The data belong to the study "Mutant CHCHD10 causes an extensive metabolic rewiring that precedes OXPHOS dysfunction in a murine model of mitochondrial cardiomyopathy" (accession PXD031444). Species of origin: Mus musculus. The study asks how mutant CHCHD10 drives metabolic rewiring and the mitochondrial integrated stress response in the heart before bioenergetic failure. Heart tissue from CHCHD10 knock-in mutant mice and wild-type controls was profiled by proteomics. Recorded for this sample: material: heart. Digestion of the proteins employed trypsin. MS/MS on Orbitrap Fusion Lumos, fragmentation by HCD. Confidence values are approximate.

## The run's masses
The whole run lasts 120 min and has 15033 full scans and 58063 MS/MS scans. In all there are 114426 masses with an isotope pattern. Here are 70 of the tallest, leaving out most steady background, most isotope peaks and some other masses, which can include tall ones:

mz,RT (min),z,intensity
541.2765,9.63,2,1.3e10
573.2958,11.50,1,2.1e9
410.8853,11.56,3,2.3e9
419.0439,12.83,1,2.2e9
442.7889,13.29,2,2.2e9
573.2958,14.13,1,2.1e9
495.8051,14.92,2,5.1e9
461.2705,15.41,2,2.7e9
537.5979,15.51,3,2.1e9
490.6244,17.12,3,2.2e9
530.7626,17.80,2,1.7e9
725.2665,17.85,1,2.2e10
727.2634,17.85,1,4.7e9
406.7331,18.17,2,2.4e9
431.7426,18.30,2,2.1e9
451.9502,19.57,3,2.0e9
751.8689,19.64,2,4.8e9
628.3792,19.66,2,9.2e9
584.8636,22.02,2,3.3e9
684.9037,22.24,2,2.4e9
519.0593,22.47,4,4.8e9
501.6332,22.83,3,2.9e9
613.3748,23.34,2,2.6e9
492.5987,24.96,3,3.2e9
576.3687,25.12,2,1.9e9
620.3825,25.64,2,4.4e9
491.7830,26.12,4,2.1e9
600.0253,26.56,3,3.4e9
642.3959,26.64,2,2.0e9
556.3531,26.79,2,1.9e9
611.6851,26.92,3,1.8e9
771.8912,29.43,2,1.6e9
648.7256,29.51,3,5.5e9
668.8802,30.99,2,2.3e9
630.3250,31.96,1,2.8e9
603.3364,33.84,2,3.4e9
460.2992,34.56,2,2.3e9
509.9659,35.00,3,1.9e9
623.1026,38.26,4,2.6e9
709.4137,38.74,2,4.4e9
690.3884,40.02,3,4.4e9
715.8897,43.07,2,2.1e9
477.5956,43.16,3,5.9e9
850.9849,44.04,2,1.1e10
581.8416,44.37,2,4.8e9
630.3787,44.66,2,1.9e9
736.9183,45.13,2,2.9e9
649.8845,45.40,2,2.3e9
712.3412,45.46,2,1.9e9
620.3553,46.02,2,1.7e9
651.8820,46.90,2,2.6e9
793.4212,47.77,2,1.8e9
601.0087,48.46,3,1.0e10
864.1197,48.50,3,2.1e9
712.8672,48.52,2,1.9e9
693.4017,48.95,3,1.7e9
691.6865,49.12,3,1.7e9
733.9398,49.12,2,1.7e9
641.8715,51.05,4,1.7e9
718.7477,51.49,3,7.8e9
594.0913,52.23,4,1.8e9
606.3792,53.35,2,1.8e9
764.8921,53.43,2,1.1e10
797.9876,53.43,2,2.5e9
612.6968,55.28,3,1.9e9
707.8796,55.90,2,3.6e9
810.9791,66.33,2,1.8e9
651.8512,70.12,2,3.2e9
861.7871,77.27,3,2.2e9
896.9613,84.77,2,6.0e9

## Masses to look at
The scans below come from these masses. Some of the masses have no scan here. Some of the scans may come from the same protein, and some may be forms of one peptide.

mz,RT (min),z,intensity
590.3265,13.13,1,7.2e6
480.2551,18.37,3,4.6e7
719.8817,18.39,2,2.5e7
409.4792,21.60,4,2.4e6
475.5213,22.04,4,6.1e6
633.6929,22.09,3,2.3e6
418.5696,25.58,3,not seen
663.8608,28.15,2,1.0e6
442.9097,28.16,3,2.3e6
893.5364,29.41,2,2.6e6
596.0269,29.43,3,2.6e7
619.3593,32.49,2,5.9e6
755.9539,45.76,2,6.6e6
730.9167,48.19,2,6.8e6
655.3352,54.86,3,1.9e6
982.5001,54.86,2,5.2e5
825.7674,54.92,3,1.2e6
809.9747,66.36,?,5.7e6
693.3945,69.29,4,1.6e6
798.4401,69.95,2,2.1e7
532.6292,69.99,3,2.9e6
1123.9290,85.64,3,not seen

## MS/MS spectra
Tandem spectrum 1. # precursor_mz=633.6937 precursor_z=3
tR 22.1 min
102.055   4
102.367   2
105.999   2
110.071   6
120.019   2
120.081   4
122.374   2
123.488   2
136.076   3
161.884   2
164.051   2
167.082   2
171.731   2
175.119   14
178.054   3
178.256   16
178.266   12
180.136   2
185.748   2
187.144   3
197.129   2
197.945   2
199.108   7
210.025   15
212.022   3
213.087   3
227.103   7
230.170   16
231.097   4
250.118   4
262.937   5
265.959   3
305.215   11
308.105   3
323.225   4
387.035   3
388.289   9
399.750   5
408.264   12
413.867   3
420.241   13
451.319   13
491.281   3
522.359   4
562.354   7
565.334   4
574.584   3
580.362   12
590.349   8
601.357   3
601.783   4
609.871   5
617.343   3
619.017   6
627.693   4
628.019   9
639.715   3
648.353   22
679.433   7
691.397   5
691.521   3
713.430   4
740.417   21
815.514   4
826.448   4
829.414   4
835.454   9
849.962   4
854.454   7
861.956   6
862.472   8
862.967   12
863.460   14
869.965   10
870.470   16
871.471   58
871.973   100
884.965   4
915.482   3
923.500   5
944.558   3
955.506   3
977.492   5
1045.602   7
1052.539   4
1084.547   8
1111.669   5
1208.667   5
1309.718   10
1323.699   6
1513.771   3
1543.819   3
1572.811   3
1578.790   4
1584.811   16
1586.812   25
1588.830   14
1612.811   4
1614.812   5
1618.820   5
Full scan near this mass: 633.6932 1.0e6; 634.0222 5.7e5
Likeliest peptide: [+304.2071]-DAVTYTEHAK[+304.2071]R - secure, 99%
Fragment matches:
175.12: y1 +R
815.51: y4 +HAK[+304.2071]
408.26: y4(2+)
944.56: y5 +E
1045.60: y6 +T
1208.67: y7 +Y
1309.72: y8 +T
740.42: y10(2+) +AV
420.24: b1 +[+304.2071]-D
491.28: b2 +A
590.35: b3 +V
691.40: b4 +T
854.45: b5 +Y
955.51: b6 +T
1084.55: b7 +E
862.97: b10(2+) +HAK[+304.2071]
399.75: y4-NH3(2+)
562.35: a3
627.69: precursor-H2O(3+)
628.02: precursor-NH3(3+)
102.06: Imm-E
110.07: Imm-H
136.08: Imm-Y
305.22: whole tag

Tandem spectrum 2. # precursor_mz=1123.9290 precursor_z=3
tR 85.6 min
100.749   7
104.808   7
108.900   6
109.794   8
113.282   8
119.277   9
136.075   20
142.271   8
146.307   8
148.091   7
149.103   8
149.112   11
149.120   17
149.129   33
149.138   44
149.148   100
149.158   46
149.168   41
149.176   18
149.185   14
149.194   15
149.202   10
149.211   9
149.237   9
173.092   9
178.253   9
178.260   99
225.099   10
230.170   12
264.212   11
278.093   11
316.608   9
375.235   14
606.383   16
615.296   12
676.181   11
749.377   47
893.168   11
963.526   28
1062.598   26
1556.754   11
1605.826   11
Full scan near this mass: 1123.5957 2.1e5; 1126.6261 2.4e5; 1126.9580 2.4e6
Likeliest peptide: [+304.2071]-TLSLDEVYLIDSGAQYK[+304.2071]DGTTDVTR with an M+1 precursor - uncertain, 55%; else something else - uncertain, 45%
Fragment matches:
375.24: y3 +VTR
749.38: y7
606.38: b3 +[+304.2071]-TLS
963.53: b6 +LDE
1062.60: b7 +V
136.08: Imm-Y

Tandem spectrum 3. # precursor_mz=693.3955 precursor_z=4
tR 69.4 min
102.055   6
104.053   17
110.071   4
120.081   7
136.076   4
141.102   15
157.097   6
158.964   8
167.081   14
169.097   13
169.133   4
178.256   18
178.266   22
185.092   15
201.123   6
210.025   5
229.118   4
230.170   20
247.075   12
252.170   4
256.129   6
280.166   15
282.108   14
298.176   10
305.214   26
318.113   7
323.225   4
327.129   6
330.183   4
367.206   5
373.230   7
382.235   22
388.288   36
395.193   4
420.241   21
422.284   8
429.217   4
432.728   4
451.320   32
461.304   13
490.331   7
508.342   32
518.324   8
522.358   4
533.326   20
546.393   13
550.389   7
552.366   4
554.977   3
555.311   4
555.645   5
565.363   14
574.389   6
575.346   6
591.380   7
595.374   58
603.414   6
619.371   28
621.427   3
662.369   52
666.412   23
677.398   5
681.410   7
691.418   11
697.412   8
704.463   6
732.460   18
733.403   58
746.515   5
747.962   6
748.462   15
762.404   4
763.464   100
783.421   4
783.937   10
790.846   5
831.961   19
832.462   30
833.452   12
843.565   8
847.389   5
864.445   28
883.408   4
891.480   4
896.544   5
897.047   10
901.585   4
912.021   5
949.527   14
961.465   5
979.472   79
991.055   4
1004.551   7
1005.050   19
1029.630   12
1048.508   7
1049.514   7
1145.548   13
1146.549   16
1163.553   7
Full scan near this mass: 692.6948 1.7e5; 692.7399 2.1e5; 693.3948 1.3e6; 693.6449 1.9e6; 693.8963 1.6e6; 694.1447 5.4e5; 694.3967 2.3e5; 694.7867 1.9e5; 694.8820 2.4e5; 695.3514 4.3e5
Likeliest peptide: [+304.2071]-DIEAMDPSILK[+304.2071]GEPASGK[+304.2071] - secure, 99%
Fragment matches:
451.32: y1 +K[+304.2071]
508.34: y2 +G
595.37: y3 +S
666.41: y4 +A
763.46: y5 +P
382.24: y5(2+)
949.53: y7 +GE
691.42: y8(2+) +K[+304.2071]
747.96: y9(2+) +L
896.54: y12(2+) +PSI
420.24: b1 +[+304.2071]-D
533.33: b2 +I
662.37: b3 +E
733.40: b4 +A
864.45: b5 +M
979.47: b6 +D
1163.55: b8 +PS
1004.55: b13(2+)
490.33: y2-H2O
373.23: y5-H2O(2+)
961.47: b6-H2O
1145.55: b8-H2O
141.10: int(PA-CO)
157.10: int(PS-CO)
167.08: int(PS-H2O)
169.10: int(PA)
185.09: int(PS)
201.12: int(SI)
247.08: int(MD)
256.13: int(PAS)
280.17: int(PSI-H2O)
298.18: int(PSI)
318.11: int(AMD)
546.39: int(LK[+304.2071])
603.41: int(LK[+304.2071]G)
619.37: int(K[+304.2071]GE)
732.46: int(LK[+304.2071]GE)
746.52: int(SILK[+304.2071])
843.57: int(PSILK[+304.2071])
102.06: Imm-E
104.05: Imm-M
305.21: whole tag
897.05: y12(2+) 13C
1146.55: b8-H2O 13C

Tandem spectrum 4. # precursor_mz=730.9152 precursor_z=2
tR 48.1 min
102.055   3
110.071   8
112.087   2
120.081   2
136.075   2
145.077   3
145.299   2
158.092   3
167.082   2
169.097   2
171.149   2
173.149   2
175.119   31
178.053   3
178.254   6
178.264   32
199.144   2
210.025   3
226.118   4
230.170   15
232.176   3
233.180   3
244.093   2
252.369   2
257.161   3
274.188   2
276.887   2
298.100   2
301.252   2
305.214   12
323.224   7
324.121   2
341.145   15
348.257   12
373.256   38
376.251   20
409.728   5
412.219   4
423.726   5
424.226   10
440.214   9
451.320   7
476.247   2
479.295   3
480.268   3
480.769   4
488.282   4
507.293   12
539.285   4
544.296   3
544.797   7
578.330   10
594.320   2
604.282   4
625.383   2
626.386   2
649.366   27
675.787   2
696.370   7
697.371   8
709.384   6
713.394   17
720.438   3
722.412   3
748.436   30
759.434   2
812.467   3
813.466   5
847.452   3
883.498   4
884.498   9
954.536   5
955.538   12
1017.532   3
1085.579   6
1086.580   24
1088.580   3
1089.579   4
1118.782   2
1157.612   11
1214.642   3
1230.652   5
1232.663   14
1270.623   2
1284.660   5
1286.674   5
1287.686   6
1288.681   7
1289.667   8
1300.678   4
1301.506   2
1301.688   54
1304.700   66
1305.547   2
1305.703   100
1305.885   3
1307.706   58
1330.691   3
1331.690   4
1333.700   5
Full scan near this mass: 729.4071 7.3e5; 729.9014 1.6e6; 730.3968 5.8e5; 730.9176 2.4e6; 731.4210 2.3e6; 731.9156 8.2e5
Likeliest peptide: [+304.2071]-AMAAVPQDVVR - secure, 99%
Fragment matches:
175.12: y1 +R
274.19: y2 +V
373.26: y3 +V
488.28: y4 +D
713.39: y6 +PQ
812.47: y7 +V
883.50: y8 +A
954.54: y9 +A
1085.58: y10 +M
376.25: b1 +[+304.2071]-A
507.29: b2 +M
578.33: b3 +A
649.37: b4 +A
748.44: b5 +V
1088.58: b8 +PQD
158.09: y1-NH3
257.16: y2-NH3
696.37: y6-NH3
955.54: b7-H2O
348.26: a1
479.30: a2
720.44: a5
341.15: int(PQD)
440.21: int(VPQD)
539.29: int(PQDVV)
112.09: Imm-R-NH3
305.21: whole tag
1089.58: b8 13C

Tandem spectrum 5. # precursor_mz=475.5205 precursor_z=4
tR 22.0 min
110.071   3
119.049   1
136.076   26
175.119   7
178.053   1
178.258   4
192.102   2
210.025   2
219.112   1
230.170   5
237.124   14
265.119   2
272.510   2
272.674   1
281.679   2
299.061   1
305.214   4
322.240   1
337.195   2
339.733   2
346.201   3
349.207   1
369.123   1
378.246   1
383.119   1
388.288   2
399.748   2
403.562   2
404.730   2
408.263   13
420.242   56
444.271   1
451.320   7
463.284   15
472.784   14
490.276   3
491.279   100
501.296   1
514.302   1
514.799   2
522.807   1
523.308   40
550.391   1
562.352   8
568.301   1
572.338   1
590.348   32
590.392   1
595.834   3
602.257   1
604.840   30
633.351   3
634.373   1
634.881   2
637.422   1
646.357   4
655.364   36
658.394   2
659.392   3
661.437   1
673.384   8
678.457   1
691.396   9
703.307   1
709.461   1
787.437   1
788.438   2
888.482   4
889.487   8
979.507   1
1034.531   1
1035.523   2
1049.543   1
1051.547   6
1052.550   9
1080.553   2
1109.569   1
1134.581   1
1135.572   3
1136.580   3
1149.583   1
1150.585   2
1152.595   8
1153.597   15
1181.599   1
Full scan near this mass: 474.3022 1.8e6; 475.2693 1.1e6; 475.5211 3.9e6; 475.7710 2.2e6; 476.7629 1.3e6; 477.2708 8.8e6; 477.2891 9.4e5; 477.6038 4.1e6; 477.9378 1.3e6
Same neutral mass as scan 1, in a different charge state and at about the same time. Shared peaks include that scan's b1, b2, b3, b4, y1 and y4(2+).
Likeliest peptide: [+304.2071]-DAVTYTEHAK[+304.2071]R - secure, 99%
Fragment matches:
175.12: y1 +R
678.46: y3 +AK[+304.2071]
339.73: y3(2+)
408.26: y4(2+) +H
272.51: y4(3+)
472.78: y5(2+) +E
523.31: y6(2+) +T
349.21: y6(3+)
604.84: y7(2+) +Y
403.56: y7(3+)
655.36: y8(2+) +T
420.24: b1 +[+304.2071]-D
491.28: b2 +A
590.35: b3 +V
691.40: b4 +T
590.39: y2-NH3
661.44: y3-NH3
399.75: y4-NH3(2+)
514.30: y6-H2O(2+)
514.80: y6-NH3(2+)
595.83: y7-H2O(2+)
646.36: y8-H2O(2+)
572.34: b3-H2O
673.38: b4-H2O
463.28: a2
562.35: a3
237.12: int(TY-CO)
265.12: int(TY)
110.07: Imm-H
136.08: Imm-Y
305.21: whole tag

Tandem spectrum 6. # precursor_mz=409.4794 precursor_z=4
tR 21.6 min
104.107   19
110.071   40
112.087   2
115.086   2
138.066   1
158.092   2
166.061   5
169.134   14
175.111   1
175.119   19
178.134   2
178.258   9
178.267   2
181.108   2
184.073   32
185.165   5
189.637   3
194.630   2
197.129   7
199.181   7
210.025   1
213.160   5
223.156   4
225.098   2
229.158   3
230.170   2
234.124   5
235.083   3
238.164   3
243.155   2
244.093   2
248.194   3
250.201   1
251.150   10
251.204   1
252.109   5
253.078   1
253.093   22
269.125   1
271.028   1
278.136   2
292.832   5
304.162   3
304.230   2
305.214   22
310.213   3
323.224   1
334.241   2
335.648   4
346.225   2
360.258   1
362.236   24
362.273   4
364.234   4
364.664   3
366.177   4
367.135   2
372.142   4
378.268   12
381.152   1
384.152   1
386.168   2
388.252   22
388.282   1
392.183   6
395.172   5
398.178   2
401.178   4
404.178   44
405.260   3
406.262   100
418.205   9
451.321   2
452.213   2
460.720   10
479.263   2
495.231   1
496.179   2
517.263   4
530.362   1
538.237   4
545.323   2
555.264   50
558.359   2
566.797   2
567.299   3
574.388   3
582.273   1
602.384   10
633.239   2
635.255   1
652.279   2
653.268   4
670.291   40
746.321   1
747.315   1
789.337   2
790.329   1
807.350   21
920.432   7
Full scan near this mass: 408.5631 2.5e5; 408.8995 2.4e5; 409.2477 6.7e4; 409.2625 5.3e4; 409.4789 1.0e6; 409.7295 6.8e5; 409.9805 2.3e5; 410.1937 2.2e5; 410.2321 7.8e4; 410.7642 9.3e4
Likeliest peptide: [+304.2071]-TPVLLHDHNER - secure, 99%
Fragment matches:
175.12: y1 +R
304.16: y2 +E
418.21: y3 +N
555.26: y4 +H
278.14: y4(2+)
670.29: y5 +D
335.65: y5(2+)
807.35: y6 +H
404.18: y6(2+)
920.43: y7 +L
460.72: y7(2+)
517.26: y8(2+) +L
566.80: y9(2+) +V
406.26: b1 +[+304.2071]-T
602.38: b3 +PV
158.09: y1-NH3
401.18: y3-NH3
538.24: y4-NH3
652.28: y5-H2O
653.27: y5-NH3
789.34: y6-H2O
790.33: y6-NH3
395.17: y6-H2O(2+)
378.27: a1
574.39: a3
169.13: int(PV-CO)
185.17: int(VL-CO)
197.13: int(PV)
213.16: int(VL)
223.16: int(LH-CO)
225.10: int(HD-CO)
244.09: int(NE)
251.15: int(LH)
252.11: int(HN)
253.09: int(HD)
310.21: int(PVL)
364.23: int(LLH)
366.18: int(LHD)
367.14: int(DHN)
381.15: int(HNE)
479.26: int(LLHD)
496.18: int(DHNE)
110.07: Imm-H
112.09: Imm-R-NH3
305.21: whole tag

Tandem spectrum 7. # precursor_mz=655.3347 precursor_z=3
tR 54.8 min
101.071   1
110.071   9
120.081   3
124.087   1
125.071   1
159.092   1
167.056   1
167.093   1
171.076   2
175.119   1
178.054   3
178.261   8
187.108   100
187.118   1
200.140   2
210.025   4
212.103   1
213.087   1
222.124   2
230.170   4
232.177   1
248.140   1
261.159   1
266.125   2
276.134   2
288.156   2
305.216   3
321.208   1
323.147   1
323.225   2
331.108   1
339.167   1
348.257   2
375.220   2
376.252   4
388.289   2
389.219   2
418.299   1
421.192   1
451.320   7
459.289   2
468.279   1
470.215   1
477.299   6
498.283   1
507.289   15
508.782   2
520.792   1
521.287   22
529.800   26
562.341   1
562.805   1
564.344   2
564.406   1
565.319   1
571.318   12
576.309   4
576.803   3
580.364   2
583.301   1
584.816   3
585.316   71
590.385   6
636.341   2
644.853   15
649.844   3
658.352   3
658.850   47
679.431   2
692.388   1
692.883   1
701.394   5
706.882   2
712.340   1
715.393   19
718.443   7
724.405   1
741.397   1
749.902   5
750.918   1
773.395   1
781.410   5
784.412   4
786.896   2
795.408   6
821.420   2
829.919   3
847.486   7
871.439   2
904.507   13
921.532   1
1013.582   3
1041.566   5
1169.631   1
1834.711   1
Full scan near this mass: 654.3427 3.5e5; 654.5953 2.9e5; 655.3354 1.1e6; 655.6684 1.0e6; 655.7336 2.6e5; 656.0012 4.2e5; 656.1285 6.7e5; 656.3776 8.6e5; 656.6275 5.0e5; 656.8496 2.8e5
Likeliest peptide: [+304.2071]-ATLQEGHQFLC[+57.0215]STPA - secure, 99%
Fragment matches:
187.11: y2 +PA
288.16: y3 +T
376.25: b1 +[+304.2071]-A
477.30: b2 +T
590.39: b3 +L
718.44: b4 +Q
847.49: b5 +E
904.51: b6 +G
1041.57: b7 +H
521.29: b7(2+)
1169.63: b8 +Q
585.32: b8(2+)
658.85: b9(2+) +F
715.39: b10(2+) +L
795.41: b11(2+) +C[+57.0215]
459.29: b2-H2O
576.31: b8-H2O(2+)
576.80: b8-NH3(2+)
649.84: b9-H2O(2+)
706.88: b10-NH3(2+)
786.90: b11-NH3(2+)
829.92: b12-H2O(2+)
348.26: a1
248.14: int(QF-CO)
261.16: int(FL)
266.13: int(HQ)
276.13: int(QF)
323.15: int(GHQ)
389.22: int(QFL)
421.19: int(FLC[+57.0215])
470.22: int(GHQF)
101.07: Imm-Q
110.07: Imm-H
120.08: Imm-F
305.22: whole tag

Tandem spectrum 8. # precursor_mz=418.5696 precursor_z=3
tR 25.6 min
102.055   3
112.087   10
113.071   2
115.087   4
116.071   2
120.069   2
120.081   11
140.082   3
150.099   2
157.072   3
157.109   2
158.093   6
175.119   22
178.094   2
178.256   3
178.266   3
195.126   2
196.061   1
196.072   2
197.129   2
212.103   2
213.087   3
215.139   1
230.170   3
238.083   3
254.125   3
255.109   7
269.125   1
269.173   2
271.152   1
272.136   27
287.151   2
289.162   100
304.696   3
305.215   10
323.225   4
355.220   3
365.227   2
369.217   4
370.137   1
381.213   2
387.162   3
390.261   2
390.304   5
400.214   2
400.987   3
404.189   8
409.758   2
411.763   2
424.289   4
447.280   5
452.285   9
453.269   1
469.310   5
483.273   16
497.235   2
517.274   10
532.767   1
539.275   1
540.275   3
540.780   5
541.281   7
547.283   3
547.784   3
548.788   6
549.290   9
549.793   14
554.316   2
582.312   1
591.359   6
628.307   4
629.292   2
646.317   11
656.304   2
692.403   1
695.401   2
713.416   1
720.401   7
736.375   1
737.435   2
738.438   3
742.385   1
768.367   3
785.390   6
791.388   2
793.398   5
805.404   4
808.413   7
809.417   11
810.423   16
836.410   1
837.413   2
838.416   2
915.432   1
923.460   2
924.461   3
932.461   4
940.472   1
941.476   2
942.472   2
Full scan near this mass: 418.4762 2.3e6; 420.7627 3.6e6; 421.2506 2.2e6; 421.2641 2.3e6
Likeliest peptide: [+304.2071]-FRELDNR - secure, 99%
Fragment matches:
175.12: y1 +R
289.16: y2 +N
404.19: y3 +D
517.27: y4 +L
646.32: y5 +E
452.29: b1 +[+304.2071]-F
304.70: b2(2+) +R
369.22: b3(2+) +E
483.27: b5(2+) +LD
157.11: y1-H2O
158.09: y1-NH3
271.15: y2-H2O
272.14: y2-NH3
387.16: y3-NH3
628.31: y5-H2O
629.29: y5-NH3
785.39: y6-NH3
591.36: b2-NH3
720.40: b3-NH3
424.29: a1
102.06: Imm-E
112.09: Imm-R-NH3
120.08: Imm-F
305.22: whole tag

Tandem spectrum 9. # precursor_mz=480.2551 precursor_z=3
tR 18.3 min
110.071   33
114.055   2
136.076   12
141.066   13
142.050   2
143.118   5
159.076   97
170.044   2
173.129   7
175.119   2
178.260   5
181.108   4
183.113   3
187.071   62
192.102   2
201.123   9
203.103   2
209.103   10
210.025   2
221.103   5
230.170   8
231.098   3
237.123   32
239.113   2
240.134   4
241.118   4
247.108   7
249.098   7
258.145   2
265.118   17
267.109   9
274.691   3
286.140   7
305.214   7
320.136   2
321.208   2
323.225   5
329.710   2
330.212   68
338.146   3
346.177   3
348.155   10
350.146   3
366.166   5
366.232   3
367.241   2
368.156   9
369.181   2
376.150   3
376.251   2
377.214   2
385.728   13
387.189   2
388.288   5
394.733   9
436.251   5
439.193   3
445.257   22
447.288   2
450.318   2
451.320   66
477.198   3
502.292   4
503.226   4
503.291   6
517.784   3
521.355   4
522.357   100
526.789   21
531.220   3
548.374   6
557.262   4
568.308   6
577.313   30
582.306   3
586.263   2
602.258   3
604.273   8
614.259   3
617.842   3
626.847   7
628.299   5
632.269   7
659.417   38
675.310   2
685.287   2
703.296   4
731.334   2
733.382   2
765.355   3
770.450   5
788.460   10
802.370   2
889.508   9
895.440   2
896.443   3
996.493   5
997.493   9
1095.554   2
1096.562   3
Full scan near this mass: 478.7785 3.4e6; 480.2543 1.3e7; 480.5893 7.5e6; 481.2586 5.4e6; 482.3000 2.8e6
Likeliest peptide: DAVTYTEHAK[+304.2071] - secure, 99%
Fragment matches:
451.32: y1 +K[+304.2071]
522.36: y2 +A
659.42: y3 +H
330.21: y3(2+)
788.46: y4 +E
394.73: y4(2+)
889.51: y5 +T
445.26: y5(2+)
526.79: y6(2+) +Y
577.31: y7(2+) +T
626.85: y8(2+) +V
187.07: b2 +DA
286.14: b3 +V
387.19: b4 +T
770.45: y4-H2O
385.73: y4-H2O(2+)
436.25: y5-H2O(2+)
517.78: y6-H2O(2+)
568.31: y7-H2O(2+)
617.84: y8-H2O(2+)
369.18: b4-H2O
159.08: a2
258.15: a3
173.13: int(VT-CO)
181.11: int(HA-CO)
183.11: int(VT-H2O)
201.12: int(VT)
203.10: int(TE-CO)
209.10: int(HA)
231.10: int(TE)
237.12: int(TY-CO)
239.11: int(EH-CO)
247.11: int(TY-H2O)
249.10: int(EH-H2O)
265.12: int(TY)
267.11: int(EH)
320.14: int(EHA-H2O)
338.15: int(EHA)
348.16: int(TYT-H2O)
350.15: int(TEH-H2O)
366.17: int(TYT)
368.16: int(TEH)
439.19: int(TEHA)
531.22: int(YTEH)
110.07: Imm-H
136.08: Imm-Y
305.21: whole tag

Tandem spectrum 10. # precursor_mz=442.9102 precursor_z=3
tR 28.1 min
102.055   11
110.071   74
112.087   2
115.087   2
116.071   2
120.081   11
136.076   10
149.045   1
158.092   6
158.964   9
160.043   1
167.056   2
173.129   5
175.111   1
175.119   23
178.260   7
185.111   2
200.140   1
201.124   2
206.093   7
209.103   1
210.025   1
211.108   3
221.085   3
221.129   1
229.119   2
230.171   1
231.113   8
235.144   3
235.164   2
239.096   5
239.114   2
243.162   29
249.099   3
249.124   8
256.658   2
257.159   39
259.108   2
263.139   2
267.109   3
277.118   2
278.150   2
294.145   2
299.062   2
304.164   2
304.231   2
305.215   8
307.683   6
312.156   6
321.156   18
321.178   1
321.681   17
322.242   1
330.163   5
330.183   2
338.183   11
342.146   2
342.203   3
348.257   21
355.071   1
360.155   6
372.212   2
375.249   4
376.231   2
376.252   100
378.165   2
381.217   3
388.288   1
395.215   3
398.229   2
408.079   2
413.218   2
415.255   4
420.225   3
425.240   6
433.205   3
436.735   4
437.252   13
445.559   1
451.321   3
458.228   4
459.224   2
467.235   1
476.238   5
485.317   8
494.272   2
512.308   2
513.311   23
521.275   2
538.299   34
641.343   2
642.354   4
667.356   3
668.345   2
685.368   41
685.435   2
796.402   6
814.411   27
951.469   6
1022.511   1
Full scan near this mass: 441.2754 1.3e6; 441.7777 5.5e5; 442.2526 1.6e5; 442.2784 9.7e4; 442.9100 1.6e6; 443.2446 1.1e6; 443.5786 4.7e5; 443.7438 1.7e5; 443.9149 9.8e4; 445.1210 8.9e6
Likeliest peptide: [+304.2071]-AHEFTVYR - secure, 99%
Fragment matches:
175.12: y1 +R
338.18: y2 +Y
437.25: y3 +V
538.30: y4 +T
685.37: y5 +F
814.41: y6 +E
951.47: y7 +H
476.24: y7(2+)
376.25: b1 +[+304.2071]-A
513.31: b2 +H
257.16: b2(2+)
642.35: b3 +E
321.68: b3(2+)
395.22: b4(2+) +F
158.09: y1-NH3
321.16: y2-NH3
420.23: y3-NH3
521.28: y4-NH3
667.36: y5-H2O
668.35: y5-NH3
796.40: y6-H2O
467.24: y7-H2O(2+)
436.74: b5-H2O(2+)
348.26: a1
485.32: a2
173.13: int(TV-CO)
201.12: int(TV)
221.13: int(FT-CO)
231.11: int(FT-H2O)
235.14: int(VY-CO)
239.11: int(HE-CO)
249.10: int(HE-H2O)
249.12: int(FT)
259.11: int(EF-H2O)
263.14: int(VY)
267.11: int(HE)
277.12: int(EF)
360.16: int(EFT-H2O)
378.17: int(EFT)
102.06: Imm-E
110.07: Imm-H
112.09: Imm-R-NH3
120.08: Imm-F
136.08: Imm-Y
305.22: whole tag

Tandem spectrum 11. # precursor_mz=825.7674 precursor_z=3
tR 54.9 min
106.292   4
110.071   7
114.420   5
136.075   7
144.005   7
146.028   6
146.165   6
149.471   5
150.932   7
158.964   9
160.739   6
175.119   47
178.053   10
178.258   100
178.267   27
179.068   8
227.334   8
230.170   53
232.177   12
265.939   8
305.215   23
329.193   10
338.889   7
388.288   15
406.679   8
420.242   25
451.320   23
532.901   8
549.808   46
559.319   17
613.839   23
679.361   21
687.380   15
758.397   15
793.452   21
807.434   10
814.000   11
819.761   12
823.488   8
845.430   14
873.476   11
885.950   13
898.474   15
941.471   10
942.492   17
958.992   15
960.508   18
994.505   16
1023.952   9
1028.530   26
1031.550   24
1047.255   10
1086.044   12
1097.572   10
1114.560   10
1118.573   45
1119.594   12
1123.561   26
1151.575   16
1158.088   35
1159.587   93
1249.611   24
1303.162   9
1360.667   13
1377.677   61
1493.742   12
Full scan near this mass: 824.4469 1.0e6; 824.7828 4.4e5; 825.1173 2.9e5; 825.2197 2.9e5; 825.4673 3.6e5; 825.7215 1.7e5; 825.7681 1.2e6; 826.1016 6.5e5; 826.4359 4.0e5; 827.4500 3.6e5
Likeliest peptide: [+304.2071]-DMK[+304.2071]DQMSASSVQALAER - secure, 99%
Fragment matches:
175.12: y1 +R
559.32: y5
687.38: y6 +Q
873.48: y8 +SV
960.51: y9 +S
1031.55: y10 +A
1118.57: y11 +S
1249.61: y12 +M
1377.68: y13 +Q
1028.53: y16(2+) +MK[+304.2071]D
420.24: b1 +[+304.2071]-D
549.81: b4(2+) +MK[+304.2071]D
613.84: b5(2+) +Q
679.36: b6(2+) +M
758.40: b8(2+) +SA
845.43: b10(2+) +SS
958.99: b12(2+) +VQ
994.51: b13(2+) +A
942.49: y9-H2O
1360.67: y13-NH3
885.95: b11-H2O(2+)
819.76: precursor-H2O(3+)
807.43: int(MK[+304.2071]DQ)
305.22: whole tag

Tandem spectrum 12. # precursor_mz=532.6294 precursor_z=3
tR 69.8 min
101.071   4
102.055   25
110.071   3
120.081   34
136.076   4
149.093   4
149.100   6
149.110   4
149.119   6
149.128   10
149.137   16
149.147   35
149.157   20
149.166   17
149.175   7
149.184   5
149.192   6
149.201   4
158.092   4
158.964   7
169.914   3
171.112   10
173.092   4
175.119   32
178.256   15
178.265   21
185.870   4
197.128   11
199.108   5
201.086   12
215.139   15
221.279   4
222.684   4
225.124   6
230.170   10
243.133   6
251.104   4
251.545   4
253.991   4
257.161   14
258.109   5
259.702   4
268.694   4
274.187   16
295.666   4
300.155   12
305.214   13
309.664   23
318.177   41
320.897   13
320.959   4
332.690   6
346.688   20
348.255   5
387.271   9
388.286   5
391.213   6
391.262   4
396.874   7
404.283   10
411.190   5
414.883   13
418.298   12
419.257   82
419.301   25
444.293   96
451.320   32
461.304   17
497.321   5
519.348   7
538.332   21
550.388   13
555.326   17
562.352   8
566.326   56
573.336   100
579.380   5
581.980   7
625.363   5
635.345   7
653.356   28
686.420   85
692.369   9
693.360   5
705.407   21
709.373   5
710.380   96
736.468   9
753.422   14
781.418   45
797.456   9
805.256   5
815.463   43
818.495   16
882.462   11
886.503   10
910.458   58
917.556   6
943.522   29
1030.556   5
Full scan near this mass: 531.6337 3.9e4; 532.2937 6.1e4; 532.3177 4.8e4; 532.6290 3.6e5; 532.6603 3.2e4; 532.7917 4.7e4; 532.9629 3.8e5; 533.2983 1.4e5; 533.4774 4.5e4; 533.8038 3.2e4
Likeliest peptide: [+304.2071]-NFSGAELEGLVR - secure, 99%
Fragment matches:
175.12: y1 +R
274.19: y2 +V
387.27: y3 +L
444.29: y4 +G
573.34: y5 +E
686.42: y6 +L
815.46: y7 +E
886.50: y8 +A
943.52: y9 +G
1030.56: y10 +S
419.26: b1 +[+304.2071]-N
566.33: b2 +F
653.36: b3 +S
710.38: b4 +G
781.42: b5 +A
910.46: b6 +E
158.09: y1-NH3
257.16: y2-NH3
555.33: y5-H2O
797.46: y7-H2O
635.35: b3-H2O
692.37: b4-H2O
693.36: b4-NH3
391.26: a1
538.33: a2
625.36: a3
753.42: a5
882.46: a6
171.11: int(GL)
173.09: int(AE-CO)
201.09: int(AE)
215.14: int(EL-CO)
225.12: int(EL-H2O)
243.13: int(EL)
258.11: int(GAE)
300.16: int(LEG)
102.06: Imm-E
120.08: Imm-F
305.21: whole tag

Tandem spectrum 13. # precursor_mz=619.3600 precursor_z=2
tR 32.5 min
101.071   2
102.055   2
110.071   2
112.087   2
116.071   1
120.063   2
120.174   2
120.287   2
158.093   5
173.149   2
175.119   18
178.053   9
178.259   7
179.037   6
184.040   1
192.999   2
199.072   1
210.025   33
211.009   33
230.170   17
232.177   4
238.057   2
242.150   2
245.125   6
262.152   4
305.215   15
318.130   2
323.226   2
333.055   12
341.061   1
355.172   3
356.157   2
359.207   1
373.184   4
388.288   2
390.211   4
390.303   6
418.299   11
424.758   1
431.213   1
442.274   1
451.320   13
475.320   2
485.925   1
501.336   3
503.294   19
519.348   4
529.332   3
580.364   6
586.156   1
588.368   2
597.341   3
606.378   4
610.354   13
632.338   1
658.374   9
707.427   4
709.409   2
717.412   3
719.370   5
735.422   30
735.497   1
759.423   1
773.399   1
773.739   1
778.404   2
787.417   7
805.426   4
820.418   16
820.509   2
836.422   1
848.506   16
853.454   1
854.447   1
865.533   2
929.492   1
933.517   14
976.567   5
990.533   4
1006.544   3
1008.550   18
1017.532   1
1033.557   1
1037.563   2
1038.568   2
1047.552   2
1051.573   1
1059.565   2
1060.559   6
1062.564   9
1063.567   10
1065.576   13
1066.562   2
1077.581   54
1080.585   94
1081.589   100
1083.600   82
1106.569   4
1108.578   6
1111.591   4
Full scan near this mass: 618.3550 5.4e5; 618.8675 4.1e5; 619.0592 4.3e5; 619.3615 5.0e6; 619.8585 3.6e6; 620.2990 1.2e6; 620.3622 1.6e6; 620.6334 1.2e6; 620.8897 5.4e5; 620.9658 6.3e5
Likeliest peptide: [+304.2071]-LTSEIQSR - secure, 99%
Fragment matches:
175.12: y1 +R
262.15: y2 +S
390.21: y3 +Q
503.29: y4 +I
632.34: y5 +E
719.37: y6 +S
820.42: y7 +T
418.30: b1 +[+304.2071]-L
519.35: b2 +T
606.38: b3 +S
735.42: b4 +E
848.51: b5 +I
976.57: b6 +Q
158.09: y1-NH3
245.13: y2-NH3
373.18: y3-NH3
501.34: b2-H2O
588.37: b3-H2O
717.41: b4-H2O
390.30: a1
707.43: a4
820.51: a5
610.35: precursor-H2O(2+)
318.13: int(TSE)
431.21: int(TSEI)
101.07: Imm-Q
102.06: Imm-E
112.09: Imm-R-NH3
305.22: whole tag

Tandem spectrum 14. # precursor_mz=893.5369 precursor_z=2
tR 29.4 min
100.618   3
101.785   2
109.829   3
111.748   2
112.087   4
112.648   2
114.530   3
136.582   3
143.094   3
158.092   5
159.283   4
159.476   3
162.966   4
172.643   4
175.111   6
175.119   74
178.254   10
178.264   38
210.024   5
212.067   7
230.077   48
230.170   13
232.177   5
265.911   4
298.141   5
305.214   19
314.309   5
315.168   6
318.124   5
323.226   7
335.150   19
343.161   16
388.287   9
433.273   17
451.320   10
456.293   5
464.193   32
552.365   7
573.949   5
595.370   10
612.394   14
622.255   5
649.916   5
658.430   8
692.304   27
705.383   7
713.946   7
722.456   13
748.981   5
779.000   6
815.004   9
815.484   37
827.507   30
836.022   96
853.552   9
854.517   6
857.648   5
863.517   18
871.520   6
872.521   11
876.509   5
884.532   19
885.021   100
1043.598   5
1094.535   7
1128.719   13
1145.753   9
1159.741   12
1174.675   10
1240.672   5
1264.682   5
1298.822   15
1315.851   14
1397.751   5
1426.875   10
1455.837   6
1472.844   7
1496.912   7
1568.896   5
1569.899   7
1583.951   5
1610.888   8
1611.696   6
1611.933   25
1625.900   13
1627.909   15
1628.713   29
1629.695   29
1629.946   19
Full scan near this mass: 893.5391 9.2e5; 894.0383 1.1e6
Likeliest peptide: DNIQGITK[+304.2071]PAIRR - secure, 99%
Fragment matches:
175.12: y1 +R
612.39: y5
1145.75: y7 +TK[+304.2071]
1315.85: y9 +GI
658.43: y9(2+)
722.46: y10(2+) +Q
779.00: y11(2+) +I
836.02: y12(2+) +N
230.08: b2 +DN
343.16: b3 +I
1174.68: b8
1455.84: b11 +PAI
158.09: y1-NH3
595.37: y5-NH3
1128.72: y7-NH3
1298.82: y9-NH3
649.92: y9-NH3(2+)
1426.88: y10-NH3
713.95: y10-NH3(2+)
827.51: y12-NH3(2+)
212.07: b2-H2O
315.17: a3
884.53: precursor-H2O(2+)
885.02: precursor-NH3(2+)
112.09: Imm-R-NH3
305.21: whole tag

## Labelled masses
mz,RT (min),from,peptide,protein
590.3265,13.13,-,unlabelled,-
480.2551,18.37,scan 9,DAVTYTEHAK[+304.2071],H4c1
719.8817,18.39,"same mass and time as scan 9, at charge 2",DAVTYTEHAK[+304.2071],H4c1
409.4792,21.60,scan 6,[+304.2071]-TPVLLHDHNER,Acy1
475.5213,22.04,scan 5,[+304.2071]-DAVTYTEHAK[+304.2071]R,H4c1
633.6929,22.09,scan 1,[+304.2071]-DAVTYTEHAK[+304.2071]R,H4c1
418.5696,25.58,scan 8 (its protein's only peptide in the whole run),[+304.2071]-FRELDNR,Rhag (rests on one peptide)
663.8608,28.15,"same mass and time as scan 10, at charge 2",[+304.2071]-AHEFTVYR,Ncln
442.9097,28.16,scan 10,[+304.2071]-AHEFTVYR,Ncln
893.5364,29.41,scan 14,DNIQGITK[+304.2071]PAIRR,H4c1
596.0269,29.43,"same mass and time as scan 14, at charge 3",DNIQGITK[+304.2071]PAIRR,H4c1
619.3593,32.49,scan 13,[+304.2071]-LTSEIQSR,Naa25
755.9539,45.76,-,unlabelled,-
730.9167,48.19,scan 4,[+304.2071]-AMAAVPQDVVR,Ncln
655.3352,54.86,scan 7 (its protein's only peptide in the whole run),[+304.2071]-ATLQEGHQFLC[+57.0215]STPA,Nudt2 (rests on one peptide)
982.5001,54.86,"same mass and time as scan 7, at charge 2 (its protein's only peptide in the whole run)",[+304.2071]-ATLQEGHQFLC[+57.0215]STPA,Nudt2 (rests on one peptide)
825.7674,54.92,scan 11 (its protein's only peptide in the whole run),[+304.2071]-DMK[+304.2071]DQMSASSVQALAER,Stx6 (rests on one peptide)
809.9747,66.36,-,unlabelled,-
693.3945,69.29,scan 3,[+304.2071]-DIEAMDPSILK[+304.2071]GEPASGK[+304.2071],Nsf
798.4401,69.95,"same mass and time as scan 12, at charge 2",[+304.2071]-NFSGAELEGLVR,Nsf
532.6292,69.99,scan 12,[+304.2071]-NFSGAELEGLVR,Nsf
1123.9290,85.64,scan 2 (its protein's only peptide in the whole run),[+304.2071]-TLSLDEVYLIDSGAQYK[+304.2071]DGTTDVTR with an M+1 precursor (uncertain),"Xpnpep1, if the peptide is right (rests on one peptide)"

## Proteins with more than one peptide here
- Scans 1, 5, 9 and 14: 3 peptides of Histone H4 (H4c1, P62806). These scans cover residues 25-37 and 69-79 of its 103 residues.
- Scans 3 and 12: 2 peptides of Vesicle-fusing ATPase (Nsf, P46460). These scans cover residues 151-168 and 435-446 of its 744 residues.
- Scans 4 and 10: 2 peptides of BOS complex subunit NCLN (Ncln, Q8VCM8). These scans cover residues 43-50 and 115-125 of its 563 residues.